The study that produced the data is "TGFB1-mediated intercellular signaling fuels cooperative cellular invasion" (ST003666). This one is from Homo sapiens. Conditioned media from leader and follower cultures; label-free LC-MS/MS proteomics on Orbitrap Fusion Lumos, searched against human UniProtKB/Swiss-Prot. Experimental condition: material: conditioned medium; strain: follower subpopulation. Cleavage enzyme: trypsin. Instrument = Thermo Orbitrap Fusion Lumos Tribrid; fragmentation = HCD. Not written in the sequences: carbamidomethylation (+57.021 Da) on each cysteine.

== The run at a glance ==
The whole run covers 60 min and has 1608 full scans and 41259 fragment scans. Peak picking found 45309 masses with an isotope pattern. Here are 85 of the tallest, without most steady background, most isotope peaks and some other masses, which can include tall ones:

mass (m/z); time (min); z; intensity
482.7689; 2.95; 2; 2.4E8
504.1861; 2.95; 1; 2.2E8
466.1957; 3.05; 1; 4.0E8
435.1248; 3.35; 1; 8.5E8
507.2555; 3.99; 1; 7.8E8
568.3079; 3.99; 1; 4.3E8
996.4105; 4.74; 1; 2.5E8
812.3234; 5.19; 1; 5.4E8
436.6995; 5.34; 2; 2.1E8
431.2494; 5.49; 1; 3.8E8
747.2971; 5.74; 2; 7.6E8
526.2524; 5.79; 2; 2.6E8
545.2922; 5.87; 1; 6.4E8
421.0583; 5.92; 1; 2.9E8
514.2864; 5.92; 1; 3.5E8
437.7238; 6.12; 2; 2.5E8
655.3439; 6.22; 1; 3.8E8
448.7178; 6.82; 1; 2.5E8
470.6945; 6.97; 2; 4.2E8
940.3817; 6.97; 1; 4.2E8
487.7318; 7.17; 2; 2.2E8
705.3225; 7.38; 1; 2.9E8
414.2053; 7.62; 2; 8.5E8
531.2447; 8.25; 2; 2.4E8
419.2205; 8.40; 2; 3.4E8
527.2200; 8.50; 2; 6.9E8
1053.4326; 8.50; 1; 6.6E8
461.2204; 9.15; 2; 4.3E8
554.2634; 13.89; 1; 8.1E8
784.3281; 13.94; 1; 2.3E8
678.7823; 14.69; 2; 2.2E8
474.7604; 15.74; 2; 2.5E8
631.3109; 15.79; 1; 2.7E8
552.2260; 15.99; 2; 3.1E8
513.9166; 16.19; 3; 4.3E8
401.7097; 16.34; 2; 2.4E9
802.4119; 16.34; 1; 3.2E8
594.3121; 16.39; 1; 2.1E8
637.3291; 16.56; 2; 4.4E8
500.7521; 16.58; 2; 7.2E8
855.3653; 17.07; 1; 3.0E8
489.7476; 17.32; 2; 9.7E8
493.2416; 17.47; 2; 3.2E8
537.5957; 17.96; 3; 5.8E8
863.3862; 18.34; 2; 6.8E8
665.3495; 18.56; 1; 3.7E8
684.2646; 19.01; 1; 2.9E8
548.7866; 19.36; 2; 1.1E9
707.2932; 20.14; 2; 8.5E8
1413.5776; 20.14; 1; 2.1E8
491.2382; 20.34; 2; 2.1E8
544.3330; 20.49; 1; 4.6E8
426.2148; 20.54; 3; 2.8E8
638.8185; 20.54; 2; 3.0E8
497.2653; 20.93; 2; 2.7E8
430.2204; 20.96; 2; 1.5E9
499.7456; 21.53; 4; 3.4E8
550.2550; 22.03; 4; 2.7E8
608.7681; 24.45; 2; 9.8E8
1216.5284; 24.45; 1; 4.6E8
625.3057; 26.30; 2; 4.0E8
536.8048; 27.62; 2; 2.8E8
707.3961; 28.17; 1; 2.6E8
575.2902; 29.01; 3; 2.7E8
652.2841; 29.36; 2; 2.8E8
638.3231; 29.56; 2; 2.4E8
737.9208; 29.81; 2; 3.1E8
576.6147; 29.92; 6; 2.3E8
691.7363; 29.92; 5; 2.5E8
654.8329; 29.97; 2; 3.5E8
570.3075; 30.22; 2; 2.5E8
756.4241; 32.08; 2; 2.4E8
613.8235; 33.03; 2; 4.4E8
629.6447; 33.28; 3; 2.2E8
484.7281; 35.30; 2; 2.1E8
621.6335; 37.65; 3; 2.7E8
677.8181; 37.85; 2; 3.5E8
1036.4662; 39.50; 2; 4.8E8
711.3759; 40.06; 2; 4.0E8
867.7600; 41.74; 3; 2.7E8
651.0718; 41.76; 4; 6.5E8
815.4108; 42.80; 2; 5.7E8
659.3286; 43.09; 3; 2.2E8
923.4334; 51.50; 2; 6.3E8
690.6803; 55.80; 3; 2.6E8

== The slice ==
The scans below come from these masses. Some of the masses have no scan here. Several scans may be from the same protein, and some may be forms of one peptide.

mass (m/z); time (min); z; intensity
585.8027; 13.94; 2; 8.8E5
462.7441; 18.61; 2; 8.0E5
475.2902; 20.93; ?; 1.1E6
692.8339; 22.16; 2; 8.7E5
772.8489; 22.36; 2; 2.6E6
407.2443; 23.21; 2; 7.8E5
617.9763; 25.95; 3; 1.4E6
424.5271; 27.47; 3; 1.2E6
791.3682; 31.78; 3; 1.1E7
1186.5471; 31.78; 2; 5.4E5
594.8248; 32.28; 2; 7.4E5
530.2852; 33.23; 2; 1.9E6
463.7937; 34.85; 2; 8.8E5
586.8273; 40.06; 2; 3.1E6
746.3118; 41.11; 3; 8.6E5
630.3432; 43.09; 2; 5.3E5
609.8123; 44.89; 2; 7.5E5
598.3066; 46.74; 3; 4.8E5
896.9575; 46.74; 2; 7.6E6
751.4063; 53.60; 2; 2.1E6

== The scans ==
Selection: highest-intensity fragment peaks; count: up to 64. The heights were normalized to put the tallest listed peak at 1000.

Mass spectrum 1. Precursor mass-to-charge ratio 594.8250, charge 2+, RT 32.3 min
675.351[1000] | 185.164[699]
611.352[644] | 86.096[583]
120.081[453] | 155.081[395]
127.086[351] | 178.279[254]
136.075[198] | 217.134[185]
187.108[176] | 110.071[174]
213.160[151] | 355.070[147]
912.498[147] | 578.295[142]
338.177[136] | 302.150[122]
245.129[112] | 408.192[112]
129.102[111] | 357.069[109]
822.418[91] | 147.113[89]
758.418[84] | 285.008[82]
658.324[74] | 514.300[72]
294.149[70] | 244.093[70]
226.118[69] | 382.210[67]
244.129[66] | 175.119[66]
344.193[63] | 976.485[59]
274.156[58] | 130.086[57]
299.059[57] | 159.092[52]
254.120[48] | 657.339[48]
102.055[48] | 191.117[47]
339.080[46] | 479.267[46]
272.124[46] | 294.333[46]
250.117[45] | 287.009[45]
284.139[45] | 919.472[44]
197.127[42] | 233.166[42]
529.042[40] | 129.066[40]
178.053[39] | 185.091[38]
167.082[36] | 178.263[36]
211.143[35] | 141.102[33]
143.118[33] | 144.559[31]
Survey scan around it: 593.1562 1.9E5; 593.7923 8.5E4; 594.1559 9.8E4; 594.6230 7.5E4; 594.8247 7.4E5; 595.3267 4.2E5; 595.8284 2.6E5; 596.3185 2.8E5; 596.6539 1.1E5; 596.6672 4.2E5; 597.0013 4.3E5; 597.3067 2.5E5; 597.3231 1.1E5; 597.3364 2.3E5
Fragment ions: 675.35 (y(6)), 185.16 (a(2)), 611.35 (b(6)), 86.10 (Imm-L/I), 120.08 (Imm-F), 155.08 (internal GP), 127.09 (internal GP-CO), 217.13 (internal PF-CO), 213.16 (b(2)), 912.50 (y(9)-CH4SO), 578.30 (y(5)), 338.18 (y(6)++), 302.15 (internal GPF), 245.13 (internal PF), 408.19 (y(3)), 129.10 (y(1)-H2O), 822.42 (y(7)), 147.11 (y(1)), 758.42 (y(7)-CH4SO), 658.32 (y(6)-NH3), 514.30 (b(5)), 294.15 (y(2)), 382.21 (internal PGLN), 344.19 (y(3)-CH4SO), 976.49 (y(9)), 130.09 (y(1)-NH3), 919.47 (y(8))
Peptide matches:
* LVGPFPGLNM[Oxidation]K, probability 99%
Source protein: Probable serine carboxypeptidase CPVL (CPVL, Q9H3G5)

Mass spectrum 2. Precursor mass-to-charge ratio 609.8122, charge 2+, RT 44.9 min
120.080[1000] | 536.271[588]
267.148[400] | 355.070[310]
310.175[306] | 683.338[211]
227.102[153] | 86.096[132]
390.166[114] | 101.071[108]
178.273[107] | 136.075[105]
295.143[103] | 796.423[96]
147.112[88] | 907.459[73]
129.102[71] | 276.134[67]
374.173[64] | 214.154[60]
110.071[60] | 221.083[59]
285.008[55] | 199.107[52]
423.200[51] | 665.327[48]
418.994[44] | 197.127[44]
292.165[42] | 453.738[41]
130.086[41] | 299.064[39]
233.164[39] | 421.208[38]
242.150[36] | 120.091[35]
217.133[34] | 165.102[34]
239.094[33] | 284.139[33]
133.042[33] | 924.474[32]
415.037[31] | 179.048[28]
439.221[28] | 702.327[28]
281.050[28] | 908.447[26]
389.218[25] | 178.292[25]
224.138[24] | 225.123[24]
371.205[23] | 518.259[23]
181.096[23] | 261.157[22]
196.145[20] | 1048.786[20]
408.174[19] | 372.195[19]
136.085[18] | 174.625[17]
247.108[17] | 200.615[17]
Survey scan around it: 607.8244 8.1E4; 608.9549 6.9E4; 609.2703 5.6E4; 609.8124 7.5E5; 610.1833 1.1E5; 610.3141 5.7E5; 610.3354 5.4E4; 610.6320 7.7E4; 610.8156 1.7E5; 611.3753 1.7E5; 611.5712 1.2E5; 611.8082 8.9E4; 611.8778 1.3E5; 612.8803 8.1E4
Fragment ions: 120.08 (Imm-F), 536.27 (y(4)), 267.15 (a(2)), 310.18 (y(2)), 683.34 (y(5)), 227.10 (internal PE), 86.10 (Imm-L/I), 390.17 (internal PEY), 101.07 (Imm-Q), 136.08 (Imm-Y), 295.14 (b(2)), 796.42 (y(6)), 147.11 (y(1)), 907.46 (y(7)-NH3), 129.10 (y(1)-H2O), 276.13 (internal FQ), 214.15 (internal QI-CO), 199.11 (internal PE-CO), 423.20 (b(3)), 665.33 (y(5)-H2O), 292.17 (y(2)-H2O), 453.74 (y(7)-H2O++), 130.09 (y(1)-NH3), 233.16 (internal IF-CO), 421.21 (y(3)-H2O), 242.15 (internal QI), 924.47 (y(7)), 439.22 (y(3)), 389.22 (internal FQI), 518.26 (y(4)-H2O), 261.16 (internal IF)
Peptide matches:
* FFQIFPEYK, probability 99%
Source protein: Probable serine carboxypeptidase CPVL (CPVL, Q9H3G5)

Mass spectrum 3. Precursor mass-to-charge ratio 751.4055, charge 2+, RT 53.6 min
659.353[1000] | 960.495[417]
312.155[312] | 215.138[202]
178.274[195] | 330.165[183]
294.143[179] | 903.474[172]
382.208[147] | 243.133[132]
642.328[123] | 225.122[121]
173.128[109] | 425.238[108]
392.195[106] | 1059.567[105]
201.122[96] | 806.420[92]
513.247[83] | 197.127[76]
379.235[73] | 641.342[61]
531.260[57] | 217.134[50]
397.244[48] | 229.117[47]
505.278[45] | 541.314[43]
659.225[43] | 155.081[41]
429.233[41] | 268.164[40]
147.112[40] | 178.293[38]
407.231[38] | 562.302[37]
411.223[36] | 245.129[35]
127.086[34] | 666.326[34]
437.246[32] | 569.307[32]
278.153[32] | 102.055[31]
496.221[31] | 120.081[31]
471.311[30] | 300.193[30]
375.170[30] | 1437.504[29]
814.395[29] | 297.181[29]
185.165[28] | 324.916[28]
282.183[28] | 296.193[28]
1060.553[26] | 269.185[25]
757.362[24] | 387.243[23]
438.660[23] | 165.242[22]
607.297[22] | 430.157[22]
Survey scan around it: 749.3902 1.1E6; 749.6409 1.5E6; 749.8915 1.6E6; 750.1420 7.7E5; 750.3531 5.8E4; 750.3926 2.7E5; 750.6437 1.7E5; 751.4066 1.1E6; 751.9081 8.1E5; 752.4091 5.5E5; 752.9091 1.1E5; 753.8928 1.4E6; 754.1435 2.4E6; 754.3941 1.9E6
Fragment ions: 659.35 (y(6)), 960.50 (y(9)), 312.16 (b(3)-H2O), 215.14 (a(2)), 330.17 (b(3)), 903.47 (y(8)), 382.21 (internal PGLN), 243.13 (b(2)), 642.33 (y(6)-NH3), 225.12 (b(2)-H2O), 173.13 (internal LS-CO), 425.24 (b(4)-H2O), 392.20 (y(3)), 1059.57 (y(10)), 201.12 (internal LS), 806.42 (y(7)), 513.25 (internal PGLNM), 217.13 (internal PF-CO), 505.28 (y(4)), 155.08 (internal GP), 268.16 (internal PGL), 147.11 (y(1)), 562.30 (y(5)), 245.13 (internal PF), 127.09 (internal GP-CO), 278.15 (y(2)), 102.06 (a(1)), 120.08 (Imm-F), 300.19 (internal SLV), 375.17 (y(3)-NH3), 282.18 (internal SLV-H2O)
Peptide matches:
* ELSLVGPFPGLNMK, probability 99%
Source protein: Probable serine carboxypeptidase CPVL (CPVL, Q9H3G5)

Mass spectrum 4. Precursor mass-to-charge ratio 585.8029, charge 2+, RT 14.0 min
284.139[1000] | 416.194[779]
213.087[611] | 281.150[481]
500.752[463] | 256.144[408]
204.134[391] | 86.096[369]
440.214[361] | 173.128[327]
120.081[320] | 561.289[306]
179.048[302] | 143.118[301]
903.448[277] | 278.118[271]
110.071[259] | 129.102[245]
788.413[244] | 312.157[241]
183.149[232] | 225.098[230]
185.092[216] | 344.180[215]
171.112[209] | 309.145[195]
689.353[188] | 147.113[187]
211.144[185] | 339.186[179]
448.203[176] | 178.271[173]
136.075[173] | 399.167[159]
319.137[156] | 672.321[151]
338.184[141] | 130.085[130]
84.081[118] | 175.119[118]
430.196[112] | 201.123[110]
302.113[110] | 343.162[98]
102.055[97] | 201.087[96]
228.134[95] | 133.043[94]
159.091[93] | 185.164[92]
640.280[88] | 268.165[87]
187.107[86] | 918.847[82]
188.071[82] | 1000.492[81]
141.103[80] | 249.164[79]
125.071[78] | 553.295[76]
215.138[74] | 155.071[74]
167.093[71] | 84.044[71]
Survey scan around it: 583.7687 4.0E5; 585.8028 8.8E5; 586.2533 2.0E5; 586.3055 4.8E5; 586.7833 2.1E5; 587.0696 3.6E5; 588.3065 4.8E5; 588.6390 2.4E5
Fragment ions: 281.15 (y(5)++), 500.75 (y(9)++), 204.13 (y(2)), 86.10 (Imm-L/I), 440.21 (internal PDVQ), 561.29 (y(5)), 143.12 (a(2)), 903.45 (y(8)), 129.10 (y(1)-H2O), 788.41 (y(7)), 312.16 (internal PDV), 171.11 (b(2)), 689.35 (y(6)), 147.11 (y(1)), 448.20 (y(4)), 672.32 (y(6)-NH3), 130.09 (y(1)-NH3), 84.08 (Imm-K-NH3), 430.20 (y(4)-H2O), 343.16 (internal DVQ), 102.06 (Imm-E), 268.17 (b(3)), 187.11 (y(2)-NH3), 1000.49 (y(9)), 553.30 (internal PDVQI), 84.04 (Imm-E-H2O)
Peptide matches:
* VAPDVQIEDGK, probability 99%
Source protein: SUMO-activating enzyme subunit 2 (UBA2, Q9UBT2)

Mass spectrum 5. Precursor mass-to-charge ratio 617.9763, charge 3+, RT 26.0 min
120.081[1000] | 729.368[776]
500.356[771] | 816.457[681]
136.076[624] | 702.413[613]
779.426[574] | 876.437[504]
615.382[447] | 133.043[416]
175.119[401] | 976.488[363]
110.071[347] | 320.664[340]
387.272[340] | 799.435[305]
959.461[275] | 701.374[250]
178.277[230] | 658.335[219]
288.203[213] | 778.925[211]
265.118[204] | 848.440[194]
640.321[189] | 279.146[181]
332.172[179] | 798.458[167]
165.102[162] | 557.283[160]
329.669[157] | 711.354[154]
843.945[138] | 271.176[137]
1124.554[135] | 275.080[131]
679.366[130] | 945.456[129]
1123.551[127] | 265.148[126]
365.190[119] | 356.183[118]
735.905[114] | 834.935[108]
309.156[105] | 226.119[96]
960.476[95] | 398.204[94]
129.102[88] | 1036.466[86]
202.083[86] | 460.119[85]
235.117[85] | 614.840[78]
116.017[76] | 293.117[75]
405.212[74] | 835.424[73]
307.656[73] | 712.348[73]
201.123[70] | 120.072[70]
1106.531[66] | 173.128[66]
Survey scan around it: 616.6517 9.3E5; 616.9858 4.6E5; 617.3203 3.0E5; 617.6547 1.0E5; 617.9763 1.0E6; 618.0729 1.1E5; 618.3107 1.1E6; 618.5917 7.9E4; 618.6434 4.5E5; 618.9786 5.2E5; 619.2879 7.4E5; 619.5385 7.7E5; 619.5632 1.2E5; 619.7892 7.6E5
Fragment ions: 120.08 (Imm-F), 729.37 (b(7)), 500.36 (y(4)), 816.46 (y(7)), 702.41 (y(6)), 876.44 (b(8)), 615.38 (y(5)), 133.04 (Imm-C(cam)), 175.12 (y(1)), 976.49 (y(8)), 110.07 (Imm-H), 320.66 (b(6)-H2O++), 387.27 (y(3)), 799.44 (y(7)-NH3), 959.46 (y(8)-NH3), 701.37 (a(7)), 658.34 (b(6)), 288.20 (y(2)), 848.44 (a(8)), 640.32 (b(6)-H2O), 279.15 (b(5)++), 332.17 (b(3)), 557.28 (b(5)), 329.67 (b(6)++), 711.35 (b(7)-H2O), 271.18 (y(2)-NH3), 1124.55 (y(9) 13C), 275.08 (internal CN), 1123.55 (y(9)), 365.19 (b(7)++), 356.18 (b(7)-H2O++), 226.12 (internal PQ), 398.20 (internal PQTA), 1036.47 (b(9)), 202.08 (internal NS), 235.12 (internal PH), 712.35 (y(12)++), 1106.53 (y(9)-NH3)
Peptide matches:
* PPHPQTAFCNSDLVIR, probability 99%
Source protein: Metalloproteinase inhibitor 1 (TIMP1, P01033)

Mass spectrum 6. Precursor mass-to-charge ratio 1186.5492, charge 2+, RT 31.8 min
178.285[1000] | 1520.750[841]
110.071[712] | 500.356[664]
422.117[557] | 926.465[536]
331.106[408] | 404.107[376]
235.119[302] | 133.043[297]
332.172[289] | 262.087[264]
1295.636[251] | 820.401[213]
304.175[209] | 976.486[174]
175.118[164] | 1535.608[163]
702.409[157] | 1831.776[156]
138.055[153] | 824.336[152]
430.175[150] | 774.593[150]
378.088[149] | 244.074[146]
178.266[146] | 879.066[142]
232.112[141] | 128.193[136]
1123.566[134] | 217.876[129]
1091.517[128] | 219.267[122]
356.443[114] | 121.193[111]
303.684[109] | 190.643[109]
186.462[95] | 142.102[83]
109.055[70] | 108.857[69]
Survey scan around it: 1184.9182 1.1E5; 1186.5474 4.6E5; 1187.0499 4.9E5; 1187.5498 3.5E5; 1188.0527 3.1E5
Compared with scan 5, this peptide measures about 520.18 Da heavier. Shared peaks include scan 5's y(1), y(4), y(6), y(8) and y(9).
Fragment ions: 1520.75 (y(13)), 110.07 (Imm-H), 500.36 (y(4)), 422.12 (b(3)), 926.47 (y(16)++), 404.11 (b(3)-H2O), 235.12 (internal PH), 133.04 (a(1)), 332.17 (internal PPH), 262.09 (b(2)), 1295.64 (y(11)), 820.40 (y(14)-H2O++), 976.49 (y(8)), 175.12 (y(1)), 702.41 (y(6)), 244.07 (b(2)-H2O), 1123.57 (y(9))
Peptide matches:
* CTCVPPHPQTAFCNSDLVIR, probability 99%
Source protein: Metalloproteinase inhibitor 1 (TIMP1, P01033)

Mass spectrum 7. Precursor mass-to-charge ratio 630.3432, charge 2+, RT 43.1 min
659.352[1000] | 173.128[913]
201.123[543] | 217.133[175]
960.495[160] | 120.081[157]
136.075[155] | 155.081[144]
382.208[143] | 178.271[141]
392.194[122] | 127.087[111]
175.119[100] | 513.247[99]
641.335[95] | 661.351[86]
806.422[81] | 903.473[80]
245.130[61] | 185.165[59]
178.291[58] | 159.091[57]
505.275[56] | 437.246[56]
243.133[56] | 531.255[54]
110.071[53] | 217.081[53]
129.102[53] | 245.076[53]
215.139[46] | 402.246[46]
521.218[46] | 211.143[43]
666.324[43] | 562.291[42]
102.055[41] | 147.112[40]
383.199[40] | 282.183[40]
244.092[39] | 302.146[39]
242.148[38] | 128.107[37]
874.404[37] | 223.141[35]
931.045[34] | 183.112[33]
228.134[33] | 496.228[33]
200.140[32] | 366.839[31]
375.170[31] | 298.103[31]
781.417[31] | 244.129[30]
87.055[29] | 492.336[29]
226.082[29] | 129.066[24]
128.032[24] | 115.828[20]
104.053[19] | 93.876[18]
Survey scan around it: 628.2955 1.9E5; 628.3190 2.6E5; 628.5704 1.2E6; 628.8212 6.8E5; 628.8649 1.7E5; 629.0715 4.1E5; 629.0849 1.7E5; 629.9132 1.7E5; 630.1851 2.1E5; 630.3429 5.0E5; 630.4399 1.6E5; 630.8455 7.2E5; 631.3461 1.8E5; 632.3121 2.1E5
Relative to scan 3, this peptide measures about 242.12 Da lighter. The peaks in common include that scan's y(1), y(3), y(4), y(6), y(7), y(8) and y(9).
Fragment ions: 659.35 (y(6)), 173.13 (a(2)), 201.12 (b(2)), 217.13 (internal PF-CO), 960.50 (y(9)), 120.08 (Imm-F), 155.08 (internal GP), 382.21 (internal PGLN), 392.19 (y(3)), 127.09 (internal GP-CO), 513.25 (internal PGLNM), 806.42 (y(7)), 903.47 (y(8)), 245.13 (internal PF), 505.28 (y(4)), 129.10 (y(1)-H2O), 147.11 (y(1)), 282.18 (b(3)-H2O), 302.15 (internal GPF), 183.11 (b(2)-H2O), 228.13 (internal LN), 200.14 (internal LN-CO), 375.17 (y(3)-NH3), 87.06 (Imm-N), 104.05 (Imm-M)
Peptide matches:
* SLVGPFPGLNMK, probability 99%
Source protein: Probable serine carboxypeptidase CPVL (CPVL, Q9H3G5)

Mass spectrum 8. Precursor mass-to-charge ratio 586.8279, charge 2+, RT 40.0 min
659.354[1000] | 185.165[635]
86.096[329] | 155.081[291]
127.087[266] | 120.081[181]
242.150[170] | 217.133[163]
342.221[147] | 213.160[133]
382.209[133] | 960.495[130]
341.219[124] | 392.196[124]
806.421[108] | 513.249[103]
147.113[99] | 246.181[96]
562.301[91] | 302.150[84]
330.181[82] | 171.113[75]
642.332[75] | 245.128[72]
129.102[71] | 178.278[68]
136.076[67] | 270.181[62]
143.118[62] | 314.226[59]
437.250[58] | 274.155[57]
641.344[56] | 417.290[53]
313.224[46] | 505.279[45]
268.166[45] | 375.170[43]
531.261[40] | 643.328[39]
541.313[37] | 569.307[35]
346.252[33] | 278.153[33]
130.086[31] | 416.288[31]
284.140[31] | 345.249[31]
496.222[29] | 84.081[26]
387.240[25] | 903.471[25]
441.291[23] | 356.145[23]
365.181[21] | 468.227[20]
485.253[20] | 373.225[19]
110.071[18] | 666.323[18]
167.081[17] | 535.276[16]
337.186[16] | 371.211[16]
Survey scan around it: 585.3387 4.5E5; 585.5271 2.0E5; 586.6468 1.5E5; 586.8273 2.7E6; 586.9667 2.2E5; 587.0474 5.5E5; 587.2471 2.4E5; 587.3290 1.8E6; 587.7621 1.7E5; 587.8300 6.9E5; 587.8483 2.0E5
Against scan 1, the neutral mass is about 15.99 Da lighter. Shared peaks include that scan's b(2) and y(1). Shifted by that mass, divided by the ion's charge: scan 1's y(2) to 278.15, y(3) to 392.20, y(5) to 562.30, y(6) to 659.35, y(6)++ to 330.18.
Fragment ions: 659.35 (y(6)), 185.17 (a(2)), 86.10 (Imm-L/I), 155.08 (internal GP), 127.09 (internal GP-CO), 120.08 (Imm-F), 217.13 (internal PF-CO), 213.16 (b(2)), 382.21 (internal PGLN), 960.50 (y(9)), 392.20 (y(3)), 806.42 (y(7)), 513.25 (internal PGLNM), 147.11 (y(1)), 562.30 (y(5)), 302.15 (internal GPF), 330.18 (y(6)++), 171.11 (internal GL), 642.33 (y(6)-NH3), 245.13 (internal PF), 129.10 (y(1)-H2O), 270.18 (b(3)), 143.12 (internal GL-CO), 505.28 (y(4)), 268.17 (internal PGL), 375.17 (y(3)-NH3), 278.15 (y(2)), 130.09 (y(1)-NH3), 84.08 (Imm-K-NH3), 903.47 (y(8))
Peptide matches:
* LVGPFPGLNMK, probability 99%
Source protein: Probable serine carboxypeptidase CPVL (CPVL, Q9H3G5)

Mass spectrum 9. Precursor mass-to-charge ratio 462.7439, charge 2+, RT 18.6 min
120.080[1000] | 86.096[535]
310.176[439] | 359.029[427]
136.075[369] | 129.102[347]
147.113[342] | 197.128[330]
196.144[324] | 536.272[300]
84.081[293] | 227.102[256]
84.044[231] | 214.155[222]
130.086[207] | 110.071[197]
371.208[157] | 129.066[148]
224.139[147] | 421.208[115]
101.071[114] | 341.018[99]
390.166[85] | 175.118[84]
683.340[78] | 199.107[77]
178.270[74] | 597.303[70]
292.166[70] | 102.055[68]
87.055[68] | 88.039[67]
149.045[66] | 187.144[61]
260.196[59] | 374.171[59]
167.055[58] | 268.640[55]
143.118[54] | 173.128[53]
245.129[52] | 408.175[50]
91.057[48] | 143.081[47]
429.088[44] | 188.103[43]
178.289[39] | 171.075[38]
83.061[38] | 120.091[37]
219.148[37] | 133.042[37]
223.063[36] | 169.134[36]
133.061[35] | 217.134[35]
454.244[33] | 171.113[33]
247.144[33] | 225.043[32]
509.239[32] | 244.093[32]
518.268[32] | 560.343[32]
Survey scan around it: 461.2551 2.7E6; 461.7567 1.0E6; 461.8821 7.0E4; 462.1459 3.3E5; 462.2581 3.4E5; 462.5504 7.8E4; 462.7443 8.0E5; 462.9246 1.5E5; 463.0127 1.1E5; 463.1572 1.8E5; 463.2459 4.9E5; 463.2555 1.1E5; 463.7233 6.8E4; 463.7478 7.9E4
Compared with scan 2, this peptide measures about 294.14 Da lighter. Shared peaks include that scan's y(1), y(2), y(4) and y(5).
Fragment ions: 120.08 (Imm-F), 86.10 (Imm-L/I), 310.18 (y(2)), 136.08 (Imm-Y), 129.10 (y(1)-H2O), 147.11 (y(1)), 536.27 (y(4)), 84.08 (Imm-K-NH3), 227.10 (internal PE), 84.04 (Imm-E-H2O), 214.16 (a(2)), 130.09 (y(1)-NH3), 371.21 (b(3)-H2O), 224.14 (b(2)-H2O), 421.21 (y(3)-H2O), 101.07 (a(1)), 390.17 (internal PEY), 683.34 (y(5)), 199.11 (internal PE-CO), 597.30 (b(5)-H2O), 292.17 (y(2)-H2O), 102.06 (Imm-E), 374.17 (internal FPE), 268.64 (y(4)++), 245.13 (internal FP), 217.13 (internal FP-CO)
Peptide matches:
* QIFPEYK, probability 95%
Source protein: Probable serine carboxypeptidase CPVL (CPVL, Q9H3G5)

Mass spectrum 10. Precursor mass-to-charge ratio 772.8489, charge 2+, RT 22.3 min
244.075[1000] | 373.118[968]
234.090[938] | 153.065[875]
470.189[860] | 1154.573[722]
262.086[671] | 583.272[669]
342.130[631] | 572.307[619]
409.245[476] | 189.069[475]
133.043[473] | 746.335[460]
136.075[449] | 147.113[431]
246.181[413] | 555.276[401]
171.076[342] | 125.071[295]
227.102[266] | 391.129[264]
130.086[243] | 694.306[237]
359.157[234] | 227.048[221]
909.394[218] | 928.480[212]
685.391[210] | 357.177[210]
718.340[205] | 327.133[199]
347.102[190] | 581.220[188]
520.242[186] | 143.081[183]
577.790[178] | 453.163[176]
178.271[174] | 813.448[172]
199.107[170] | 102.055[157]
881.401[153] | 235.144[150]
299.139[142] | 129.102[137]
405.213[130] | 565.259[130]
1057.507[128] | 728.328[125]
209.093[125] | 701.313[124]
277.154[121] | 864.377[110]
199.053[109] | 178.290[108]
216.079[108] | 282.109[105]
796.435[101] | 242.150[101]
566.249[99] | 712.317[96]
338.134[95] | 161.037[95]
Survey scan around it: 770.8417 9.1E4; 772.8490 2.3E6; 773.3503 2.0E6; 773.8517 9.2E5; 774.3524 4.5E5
Fragment ions: 244.08 (b(2)-H2O), 373.12 (b(3)-H2O), 234.09 (a(2)), 470.19 (internal PEDQ), 1154.57 (y(9)), 262.09 (b(2)), 583.27 (internal PEDQL), 342.13 (internal PED), 572.31 (y(4)), 409.25 (y(3)), 133.04 (a(1)), 746.34 (internal PEDQLY), 136.08 (Imm-Y), 147.11 (y(1)), 246.18 (y(2)), 555.28 (y(4)-NH3), 227.10 (internal EP), 391.13 (b(3)), 130.09 (y(1)-NH3), 928.48 (y(7)), 685.39 (y(5)), 357.18 (internal DQL), 327.13 (internal YY), 520.24 (internal DQLY), 577.79 (y(9)++), 813.45 (y(6)), 199.11 (internal EP-CO), 102.06 (Imm-E), 299.14 (internal YY-CO), 129.10 (y(1)-H2O), 405.21 (internal QLY), 209.09 (internal EP-H2O), 277.15 (internal LY), 242.15 (internal QL)
Peptide matches:
* CTEPEDQLYYVK, probability 99%
Source protein: Probable serine carboxypeptidase CPVL (CPVL, Q9H3G5)

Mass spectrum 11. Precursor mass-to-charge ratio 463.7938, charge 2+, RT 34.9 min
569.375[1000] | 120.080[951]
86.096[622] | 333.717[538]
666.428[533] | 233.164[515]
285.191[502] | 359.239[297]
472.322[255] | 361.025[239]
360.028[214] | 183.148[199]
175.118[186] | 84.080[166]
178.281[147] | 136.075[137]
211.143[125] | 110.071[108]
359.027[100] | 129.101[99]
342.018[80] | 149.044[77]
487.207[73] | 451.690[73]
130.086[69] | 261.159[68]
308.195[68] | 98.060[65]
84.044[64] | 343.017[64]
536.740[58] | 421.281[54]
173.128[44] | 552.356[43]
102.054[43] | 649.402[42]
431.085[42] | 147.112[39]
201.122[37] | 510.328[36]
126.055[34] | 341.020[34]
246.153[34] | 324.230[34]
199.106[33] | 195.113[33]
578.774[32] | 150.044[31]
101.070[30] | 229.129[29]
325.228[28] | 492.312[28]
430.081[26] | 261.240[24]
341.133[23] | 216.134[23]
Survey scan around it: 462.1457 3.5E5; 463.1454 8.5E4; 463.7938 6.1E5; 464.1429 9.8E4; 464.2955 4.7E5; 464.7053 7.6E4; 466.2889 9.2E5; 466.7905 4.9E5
Fragment ions: 569.38 (y(5)), 120.08 (Imm-F), 86.10 (Imm-L/I), 333.72 (y(6)++), 666.43 (y(6)), 233.16 (a(2)), 285.19 (y(5)++), 359.24 (y(3)), 472.32 (y(4)), 183.15 (internal LP-CO), 175.12 (y(1)), 211.14 (internal LP), 261.16 (b(2)), 308.20 (internal LPP), 421.28 (internal LPPI), 649.40 (y(6)-NH3), 246.15 (y(2)), 195.11 (internal PP), 229.13 (y(2)-NH3)
Peptide matches:
* FLPPIIAR, probability 99%
Source protein: Discoidin, CUB and LCCL domain-containing protein 2 (DCBLD2, Q96PD2)

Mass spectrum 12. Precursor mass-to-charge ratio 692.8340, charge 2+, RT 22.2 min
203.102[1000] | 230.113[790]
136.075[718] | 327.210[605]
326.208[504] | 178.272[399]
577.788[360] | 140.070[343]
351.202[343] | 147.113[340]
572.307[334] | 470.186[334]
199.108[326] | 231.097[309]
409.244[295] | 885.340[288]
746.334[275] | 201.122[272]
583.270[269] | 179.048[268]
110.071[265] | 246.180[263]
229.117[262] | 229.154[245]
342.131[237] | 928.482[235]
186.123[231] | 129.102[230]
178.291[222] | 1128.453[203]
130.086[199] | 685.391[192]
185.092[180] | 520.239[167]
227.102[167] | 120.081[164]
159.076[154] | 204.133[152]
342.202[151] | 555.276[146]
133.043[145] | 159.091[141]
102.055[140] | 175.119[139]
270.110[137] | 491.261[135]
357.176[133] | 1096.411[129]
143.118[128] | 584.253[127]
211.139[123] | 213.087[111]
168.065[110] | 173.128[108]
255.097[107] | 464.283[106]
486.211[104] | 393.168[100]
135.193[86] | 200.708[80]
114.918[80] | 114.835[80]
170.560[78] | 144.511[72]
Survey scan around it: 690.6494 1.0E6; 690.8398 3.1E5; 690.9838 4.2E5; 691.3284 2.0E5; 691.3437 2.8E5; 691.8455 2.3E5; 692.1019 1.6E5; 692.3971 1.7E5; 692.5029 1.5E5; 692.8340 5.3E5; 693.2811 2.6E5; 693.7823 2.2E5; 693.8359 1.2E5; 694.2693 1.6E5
Relative to scan 10, the neutral mass is about 160.03 Da lighter. Shared peaks include that scan's y(1), y(2), y(3), y(4), y(5), y(7) and y(9)++. Moved by the same mass: scan 10's b(3) to 231.10 (b(2) here).
Fragment ions: 203.10 (a(2)), 136.08 (Imm-Y), 577.79 (y(9)++), 147.11 (y(1)), 572.31 (y(4)), 470.19 (internal PEDQ), 231.10 (b(2)), 409.24 (y(3)), 746.33 (internal PEDQLY), 583.27 (internal PEDQL), 246.18 (y(2)), 229.15 (y(2)-NH3), 342.13 (internal PED), 928.48 (y(7)), 129.10 (y(1)-H2O), 130.09 (y(1)-NH3), 685.39 (y(5)), 520.24 (internal DQLY), 555.28 (y(4)-NH3), 102.06 (Imm-E), 357.18 (internal DQL), 213.09 (b(2)-H2O)
Peptide matches:
* TEPEDQLYYVK, probability 99%
Source protein: Probable serine carboxypeptidase CPVL (CPVL, Q9H3G5)

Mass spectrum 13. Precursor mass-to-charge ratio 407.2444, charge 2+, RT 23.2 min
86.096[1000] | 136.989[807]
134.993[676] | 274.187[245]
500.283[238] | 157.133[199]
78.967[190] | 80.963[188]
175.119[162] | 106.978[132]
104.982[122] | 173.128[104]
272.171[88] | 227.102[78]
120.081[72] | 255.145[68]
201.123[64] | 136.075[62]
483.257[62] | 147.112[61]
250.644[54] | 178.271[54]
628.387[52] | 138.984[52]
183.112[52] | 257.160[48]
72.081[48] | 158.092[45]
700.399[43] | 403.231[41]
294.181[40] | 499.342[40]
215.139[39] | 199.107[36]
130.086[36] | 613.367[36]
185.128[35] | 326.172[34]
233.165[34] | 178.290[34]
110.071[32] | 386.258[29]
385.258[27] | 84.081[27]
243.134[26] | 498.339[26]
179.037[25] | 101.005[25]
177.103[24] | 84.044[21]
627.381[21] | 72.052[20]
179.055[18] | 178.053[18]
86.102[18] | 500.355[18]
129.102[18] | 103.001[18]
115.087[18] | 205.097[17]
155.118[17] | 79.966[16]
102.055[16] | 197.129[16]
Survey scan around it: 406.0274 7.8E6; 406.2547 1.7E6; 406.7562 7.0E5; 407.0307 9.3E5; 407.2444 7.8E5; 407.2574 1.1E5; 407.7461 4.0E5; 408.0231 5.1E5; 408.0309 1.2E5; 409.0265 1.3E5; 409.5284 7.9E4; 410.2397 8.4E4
Fragment ions: 86.10 (Imm-L/I), 274.19 (y(2)), 500.28 (y(4)), 175.12 (y(1)), 173.13 (a(2)), 201.12 (b(2)), 483.26 (y(4)-NH3), 250.64 (y(4)++), 183.11 (b(2)-H2O), 257.16 (y(2)-NH3), 72.08 (Imm-V), 158.09 (y(1)-NH3), 700.40 (y(6)), 403.23 (y(3)), 613.37 (y(5)), 326.17 (internal PEV), 84.04 (Imm-E-H2O), 102.06 (Imm-E)
Peptide matches:
* LSLPEVR, probability 99%
Source protein: Probable serine carboxypeptidase CPVL (CPVL, Q9H3G5)

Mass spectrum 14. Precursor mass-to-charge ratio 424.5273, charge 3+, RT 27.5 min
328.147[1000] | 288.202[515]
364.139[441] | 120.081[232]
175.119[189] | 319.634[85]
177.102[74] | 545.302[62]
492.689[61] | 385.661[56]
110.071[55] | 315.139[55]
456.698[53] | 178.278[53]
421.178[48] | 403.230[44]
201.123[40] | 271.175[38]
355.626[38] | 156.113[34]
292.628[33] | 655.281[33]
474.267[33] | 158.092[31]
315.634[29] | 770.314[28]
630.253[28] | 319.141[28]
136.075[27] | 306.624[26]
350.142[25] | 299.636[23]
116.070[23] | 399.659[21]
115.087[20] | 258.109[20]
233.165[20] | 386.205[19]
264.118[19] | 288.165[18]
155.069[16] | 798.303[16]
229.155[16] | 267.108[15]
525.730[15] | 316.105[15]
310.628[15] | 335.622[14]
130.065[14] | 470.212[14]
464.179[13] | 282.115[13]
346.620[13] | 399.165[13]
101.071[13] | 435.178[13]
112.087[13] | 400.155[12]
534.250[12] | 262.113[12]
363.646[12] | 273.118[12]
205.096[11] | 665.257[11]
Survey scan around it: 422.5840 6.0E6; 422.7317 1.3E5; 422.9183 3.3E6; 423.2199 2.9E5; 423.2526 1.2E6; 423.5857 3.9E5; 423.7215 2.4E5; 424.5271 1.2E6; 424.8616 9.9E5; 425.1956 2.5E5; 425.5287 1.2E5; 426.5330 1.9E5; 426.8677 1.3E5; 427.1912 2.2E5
Fragment ions: 288.20 (y(2)), 120.08 (Imm-F), 175.12 (y(1)), 177.10 (a(2)), 545.30 (y(5)), 403.23 (y(3)), 271.18 (y(2)-NH3), 474.27 (y(4)), 158.09 (y(1)-NH3), 770.31 (a(8)), 258.11 (internal AAD), 386.21 (y(3)-NH3), 798.30 (b(8)), 525.73 (y(10)-NH3++), 470.21 (y(9)++), 101.07 (Imm-Q), 112.09 (Imm-R-NH3), 205.10 (b(2))
Peptide matches:
* GFQALGDAADIR plus a calcium ion in place of two protons (+37.947 Da), site not determined, probability 90%
Source protein: Metalloproteinase inhibitor 1 (TIMP1, P01033)

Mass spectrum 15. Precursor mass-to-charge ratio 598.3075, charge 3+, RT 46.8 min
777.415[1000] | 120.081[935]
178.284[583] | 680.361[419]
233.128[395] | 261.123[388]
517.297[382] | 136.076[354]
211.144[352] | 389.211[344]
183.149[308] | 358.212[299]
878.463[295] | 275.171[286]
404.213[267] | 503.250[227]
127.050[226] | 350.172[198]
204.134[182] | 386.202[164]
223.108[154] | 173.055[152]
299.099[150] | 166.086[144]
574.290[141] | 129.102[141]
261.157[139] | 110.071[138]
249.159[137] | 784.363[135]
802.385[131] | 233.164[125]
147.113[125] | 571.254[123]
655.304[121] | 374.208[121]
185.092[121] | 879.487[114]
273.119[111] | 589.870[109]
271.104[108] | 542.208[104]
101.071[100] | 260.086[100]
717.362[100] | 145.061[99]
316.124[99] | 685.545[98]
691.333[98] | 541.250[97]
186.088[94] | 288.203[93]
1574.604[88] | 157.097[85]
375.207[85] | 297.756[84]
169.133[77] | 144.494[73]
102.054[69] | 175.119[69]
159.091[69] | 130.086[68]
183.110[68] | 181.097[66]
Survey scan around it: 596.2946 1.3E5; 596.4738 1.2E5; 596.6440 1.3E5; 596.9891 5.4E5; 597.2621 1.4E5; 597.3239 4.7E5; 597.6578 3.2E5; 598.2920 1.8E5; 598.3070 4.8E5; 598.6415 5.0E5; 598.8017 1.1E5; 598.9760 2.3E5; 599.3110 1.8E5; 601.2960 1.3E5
Fragment ions: 777.42 (y(7)), 120.08 (Imm-F), 680.36 (y(6)), 233.13 (internal PY-CO), 261.12 (internal PY), 517.30 (y(5)), 136.08 (Imm-Y), 211.14 (internal PL), 389.21 (y(7)++), 183.15 (internal PL-CO), 358.21 (internal PLF), 878.46 (y(8)), 275.17 (y(3)), 404.21 (y(4)), 503.25 (internal PYIE), 204.13 (y(2)), 386.20 (y(4)-H2O), 173.06 (b(2)), 299.10 (b(4)-H2O), 574.29 (internal PYIEA), 129.10 (y(1)-H2O), 784.36 (b(8)-H2O), 147.11 (y(1)), 655.30 (b(7)), 374.21 (internal PYI), 273.12 (internal SGQ), 101.07 (Imm-Q), 260.09 (b(3)), 145.06 (a(2)), 186.09 (internal GQ), 102.05 (Imm-E), 130.09 (y(1)-NH3)
Peptide matches:
* GDSGQPLFLTPYIEAGK, probability 99%
Source protein: Probable serine carboxypeptidase CPVL (CPVL, Q9H3G5)

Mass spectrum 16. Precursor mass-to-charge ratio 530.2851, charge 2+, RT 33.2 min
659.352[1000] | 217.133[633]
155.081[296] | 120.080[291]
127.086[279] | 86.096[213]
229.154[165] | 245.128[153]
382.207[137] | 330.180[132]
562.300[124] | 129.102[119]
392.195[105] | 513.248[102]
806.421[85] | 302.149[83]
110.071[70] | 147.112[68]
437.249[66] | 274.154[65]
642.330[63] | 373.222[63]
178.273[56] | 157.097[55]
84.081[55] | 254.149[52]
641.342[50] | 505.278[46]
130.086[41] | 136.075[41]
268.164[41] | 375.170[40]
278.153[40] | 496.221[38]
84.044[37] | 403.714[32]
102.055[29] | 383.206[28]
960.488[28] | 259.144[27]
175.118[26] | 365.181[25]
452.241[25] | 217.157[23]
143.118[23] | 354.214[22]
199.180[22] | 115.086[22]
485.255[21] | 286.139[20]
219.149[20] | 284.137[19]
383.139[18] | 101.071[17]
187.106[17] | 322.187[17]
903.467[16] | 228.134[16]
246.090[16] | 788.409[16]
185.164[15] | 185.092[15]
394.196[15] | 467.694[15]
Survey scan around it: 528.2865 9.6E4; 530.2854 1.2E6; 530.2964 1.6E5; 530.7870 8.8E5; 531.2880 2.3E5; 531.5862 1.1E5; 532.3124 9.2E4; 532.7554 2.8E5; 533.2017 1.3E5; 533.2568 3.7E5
Relative to scan 8, the neutral mass is about 113.09 Da lighter. The peaks in common include that scan's y(3), y(4), y(5), y(6), y(6)++, y(7), y(8) and y(9). Shifted by that mass: that scan's b(3) to 157.10 (b(2) here).
Fragment ions: 659.35 (y(6)), 217.13 (internal PF-CO), 155.08 (internal GP), 120.08 (Imm-F), 127.09 (internal GP-CO), 86.10 (Imm-L/I), 245.13 (internal PF), 382.21 (internal PGLN), 330.18 (y(6)++), 562.30 (y(5)), 129.10 (a(2)), 392.20 (y(3)), 513.25 (internal PGLNM), 806.42 (y(7)), 302.15 (internal GPF), 147.11 (y(1)), 642.33 (y(6)-NH3), 157.10 (b(2)), 84.08 (Imm-K-NH3), 254.15 (b(3)), 505.28 (y(4)), 130.09 (y(1)-NH3), 268.16 (internal PGL), 375.17 (y(3)-NH3), 278.15 (y(2)), 403.71 (y(7)++), 383.21 (b(4)-H2O), 960.49 (y(9)), 452.24 (y(8)++), 903.47 (y(8)), 228.13 (internal LN), 246.09 (internal NM)
Peptide matches:
* VGPFPGLNMK, probability 99%
Source protein: Probable serine carboxypeptidase CPVL (CPVL, Q9H3G5)

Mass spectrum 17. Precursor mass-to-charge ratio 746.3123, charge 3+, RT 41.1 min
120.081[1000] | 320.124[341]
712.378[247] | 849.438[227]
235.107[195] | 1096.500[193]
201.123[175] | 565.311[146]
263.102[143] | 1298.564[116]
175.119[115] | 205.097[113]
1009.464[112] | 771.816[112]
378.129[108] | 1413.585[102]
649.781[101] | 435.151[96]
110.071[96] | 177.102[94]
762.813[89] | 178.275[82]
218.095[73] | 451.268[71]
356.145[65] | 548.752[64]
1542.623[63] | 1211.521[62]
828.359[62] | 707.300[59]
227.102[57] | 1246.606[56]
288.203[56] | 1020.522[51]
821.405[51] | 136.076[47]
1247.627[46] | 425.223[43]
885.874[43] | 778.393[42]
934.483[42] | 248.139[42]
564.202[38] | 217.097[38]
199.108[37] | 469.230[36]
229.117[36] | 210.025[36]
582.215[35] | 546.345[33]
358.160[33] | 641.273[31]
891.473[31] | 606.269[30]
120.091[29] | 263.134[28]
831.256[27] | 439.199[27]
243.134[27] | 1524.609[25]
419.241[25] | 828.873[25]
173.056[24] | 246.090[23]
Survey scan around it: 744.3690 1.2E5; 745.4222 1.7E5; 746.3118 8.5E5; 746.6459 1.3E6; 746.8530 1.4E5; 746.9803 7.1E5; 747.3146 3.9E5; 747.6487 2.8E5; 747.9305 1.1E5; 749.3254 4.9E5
Fragment ions: 120.08 (Imm-F), 320.12 (b(3)), 712.38 (y(5)), 849.44 (y(6)), 235.11 (internal DF-CO), 1096.50 (y(8)), 201.12 (internal DI-CO), 565.31 (y(4)), 263.10 (internal DF), 1298.56 (y(10)), 175.12 (y(1)), 205.10 (b(2)), 1009.46 (y(7)), 771.82 (y(12)++), 378.13 (internal DFD), 1413.59 (y(11)), 649.78 (y(10)++), 435.15 (internal GDFD), 110.07 (Imm-H), 177.10 (a(2)), 762.81 (y(12)-H2O++), 451.27 (y(3)), 548.75 (y(8)++), 1542.62 (y(12)), 1211.52 (y(9)), 828.36 (y(13)++), 707.30 (y(11)++), 288.20 (y(2)), 136.08 (Imm-Y), 425.22 (y(6)++), 885.87 (y(14)++), 564.20 (b(5)-H2O), 229.12 (internal DI), 582.22 (b(5)), 358.16 (internal DIE), 641.27 (y(10)-NH3++), 606.27 (y(9)++), 243.13 (internal IE), 1524.61 (y(12)-H2O), 173.06 (internal GD)
Peptide matches:
* FGDFDIEDSDSCHFNYLR, probability 99%
Source protein: Discoidin, CUB and LCCL domain-containing protein 2 (DCBLD2, Q96PD2)

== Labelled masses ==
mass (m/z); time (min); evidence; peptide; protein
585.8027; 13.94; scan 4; VAPDVQIEDGK; UBA2
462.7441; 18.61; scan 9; QIFPEYK; CPVL
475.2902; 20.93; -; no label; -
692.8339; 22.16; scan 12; TEPEDQLYYVK; CPVL
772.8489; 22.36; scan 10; CTEPEDQLYYVK; CPVL
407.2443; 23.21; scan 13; LSLPEVR; CPVL
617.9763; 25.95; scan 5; PPHPQTAFCNSDLVIR; TIMP1
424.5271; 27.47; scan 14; GFQALGDAADIR and a calcium ion in place of two protons (+37.947 Da), position not fixed by the fragments; TIMP1
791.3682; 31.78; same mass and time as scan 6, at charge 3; CTCVPPHPQTAFCNSDLVIR; TIMP1
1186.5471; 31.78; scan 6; CTCVPPHPQTAFCNSDLVIR; TIMP1
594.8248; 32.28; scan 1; LVGPFPGLNM[Oxidation]K; CPVL
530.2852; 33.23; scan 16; VGPFPGLNMK; CPVL
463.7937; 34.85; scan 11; FLPPIIAR; DCBLD2
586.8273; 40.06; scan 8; LVGPFPGLNMK; CPVL
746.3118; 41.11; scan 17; FGDFDIEDSDSCHFNYLR; DCBLD2
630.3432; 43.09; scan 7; SLVGPFPGLNMK; CPVL
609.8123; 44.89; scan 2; FFQIFPEYK; CPVL
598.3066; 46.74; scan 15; GDSGQPLFLTPYIEAGK; CPVL
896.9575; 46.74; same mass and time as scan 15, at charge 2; GDSGQPLFLTPYIEAGK; CPVL
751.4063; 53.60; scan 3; ELSLVGPFPGLNMK; CPVL

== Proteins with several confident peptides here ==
- Scans 1, 2, 3, 7, 8, 9, 10, 12, 13, 15 and 16: 10 peptides of Probable serine carboxypeptidase CPVL (CPVL, Q9H3G5). These scans cover residues 37-53, 59-72, 186-194, 320-331 and 333-339 of its 476 residues.
- Scans 5, 6 and 14: 3 peptides of Metalloproteinase inhibitor 1 (TIMP1, P01033). These scans cover residues 24-43 and 71-82 of its 207 residues.
- Scans 11 and 17: 2 peptides of Discoidin, CUB and LCCL domain-containing protein 2 (DCBLD2, Q96PD2). These scans cover residues 115-132 and 420-427 of its 775 residues.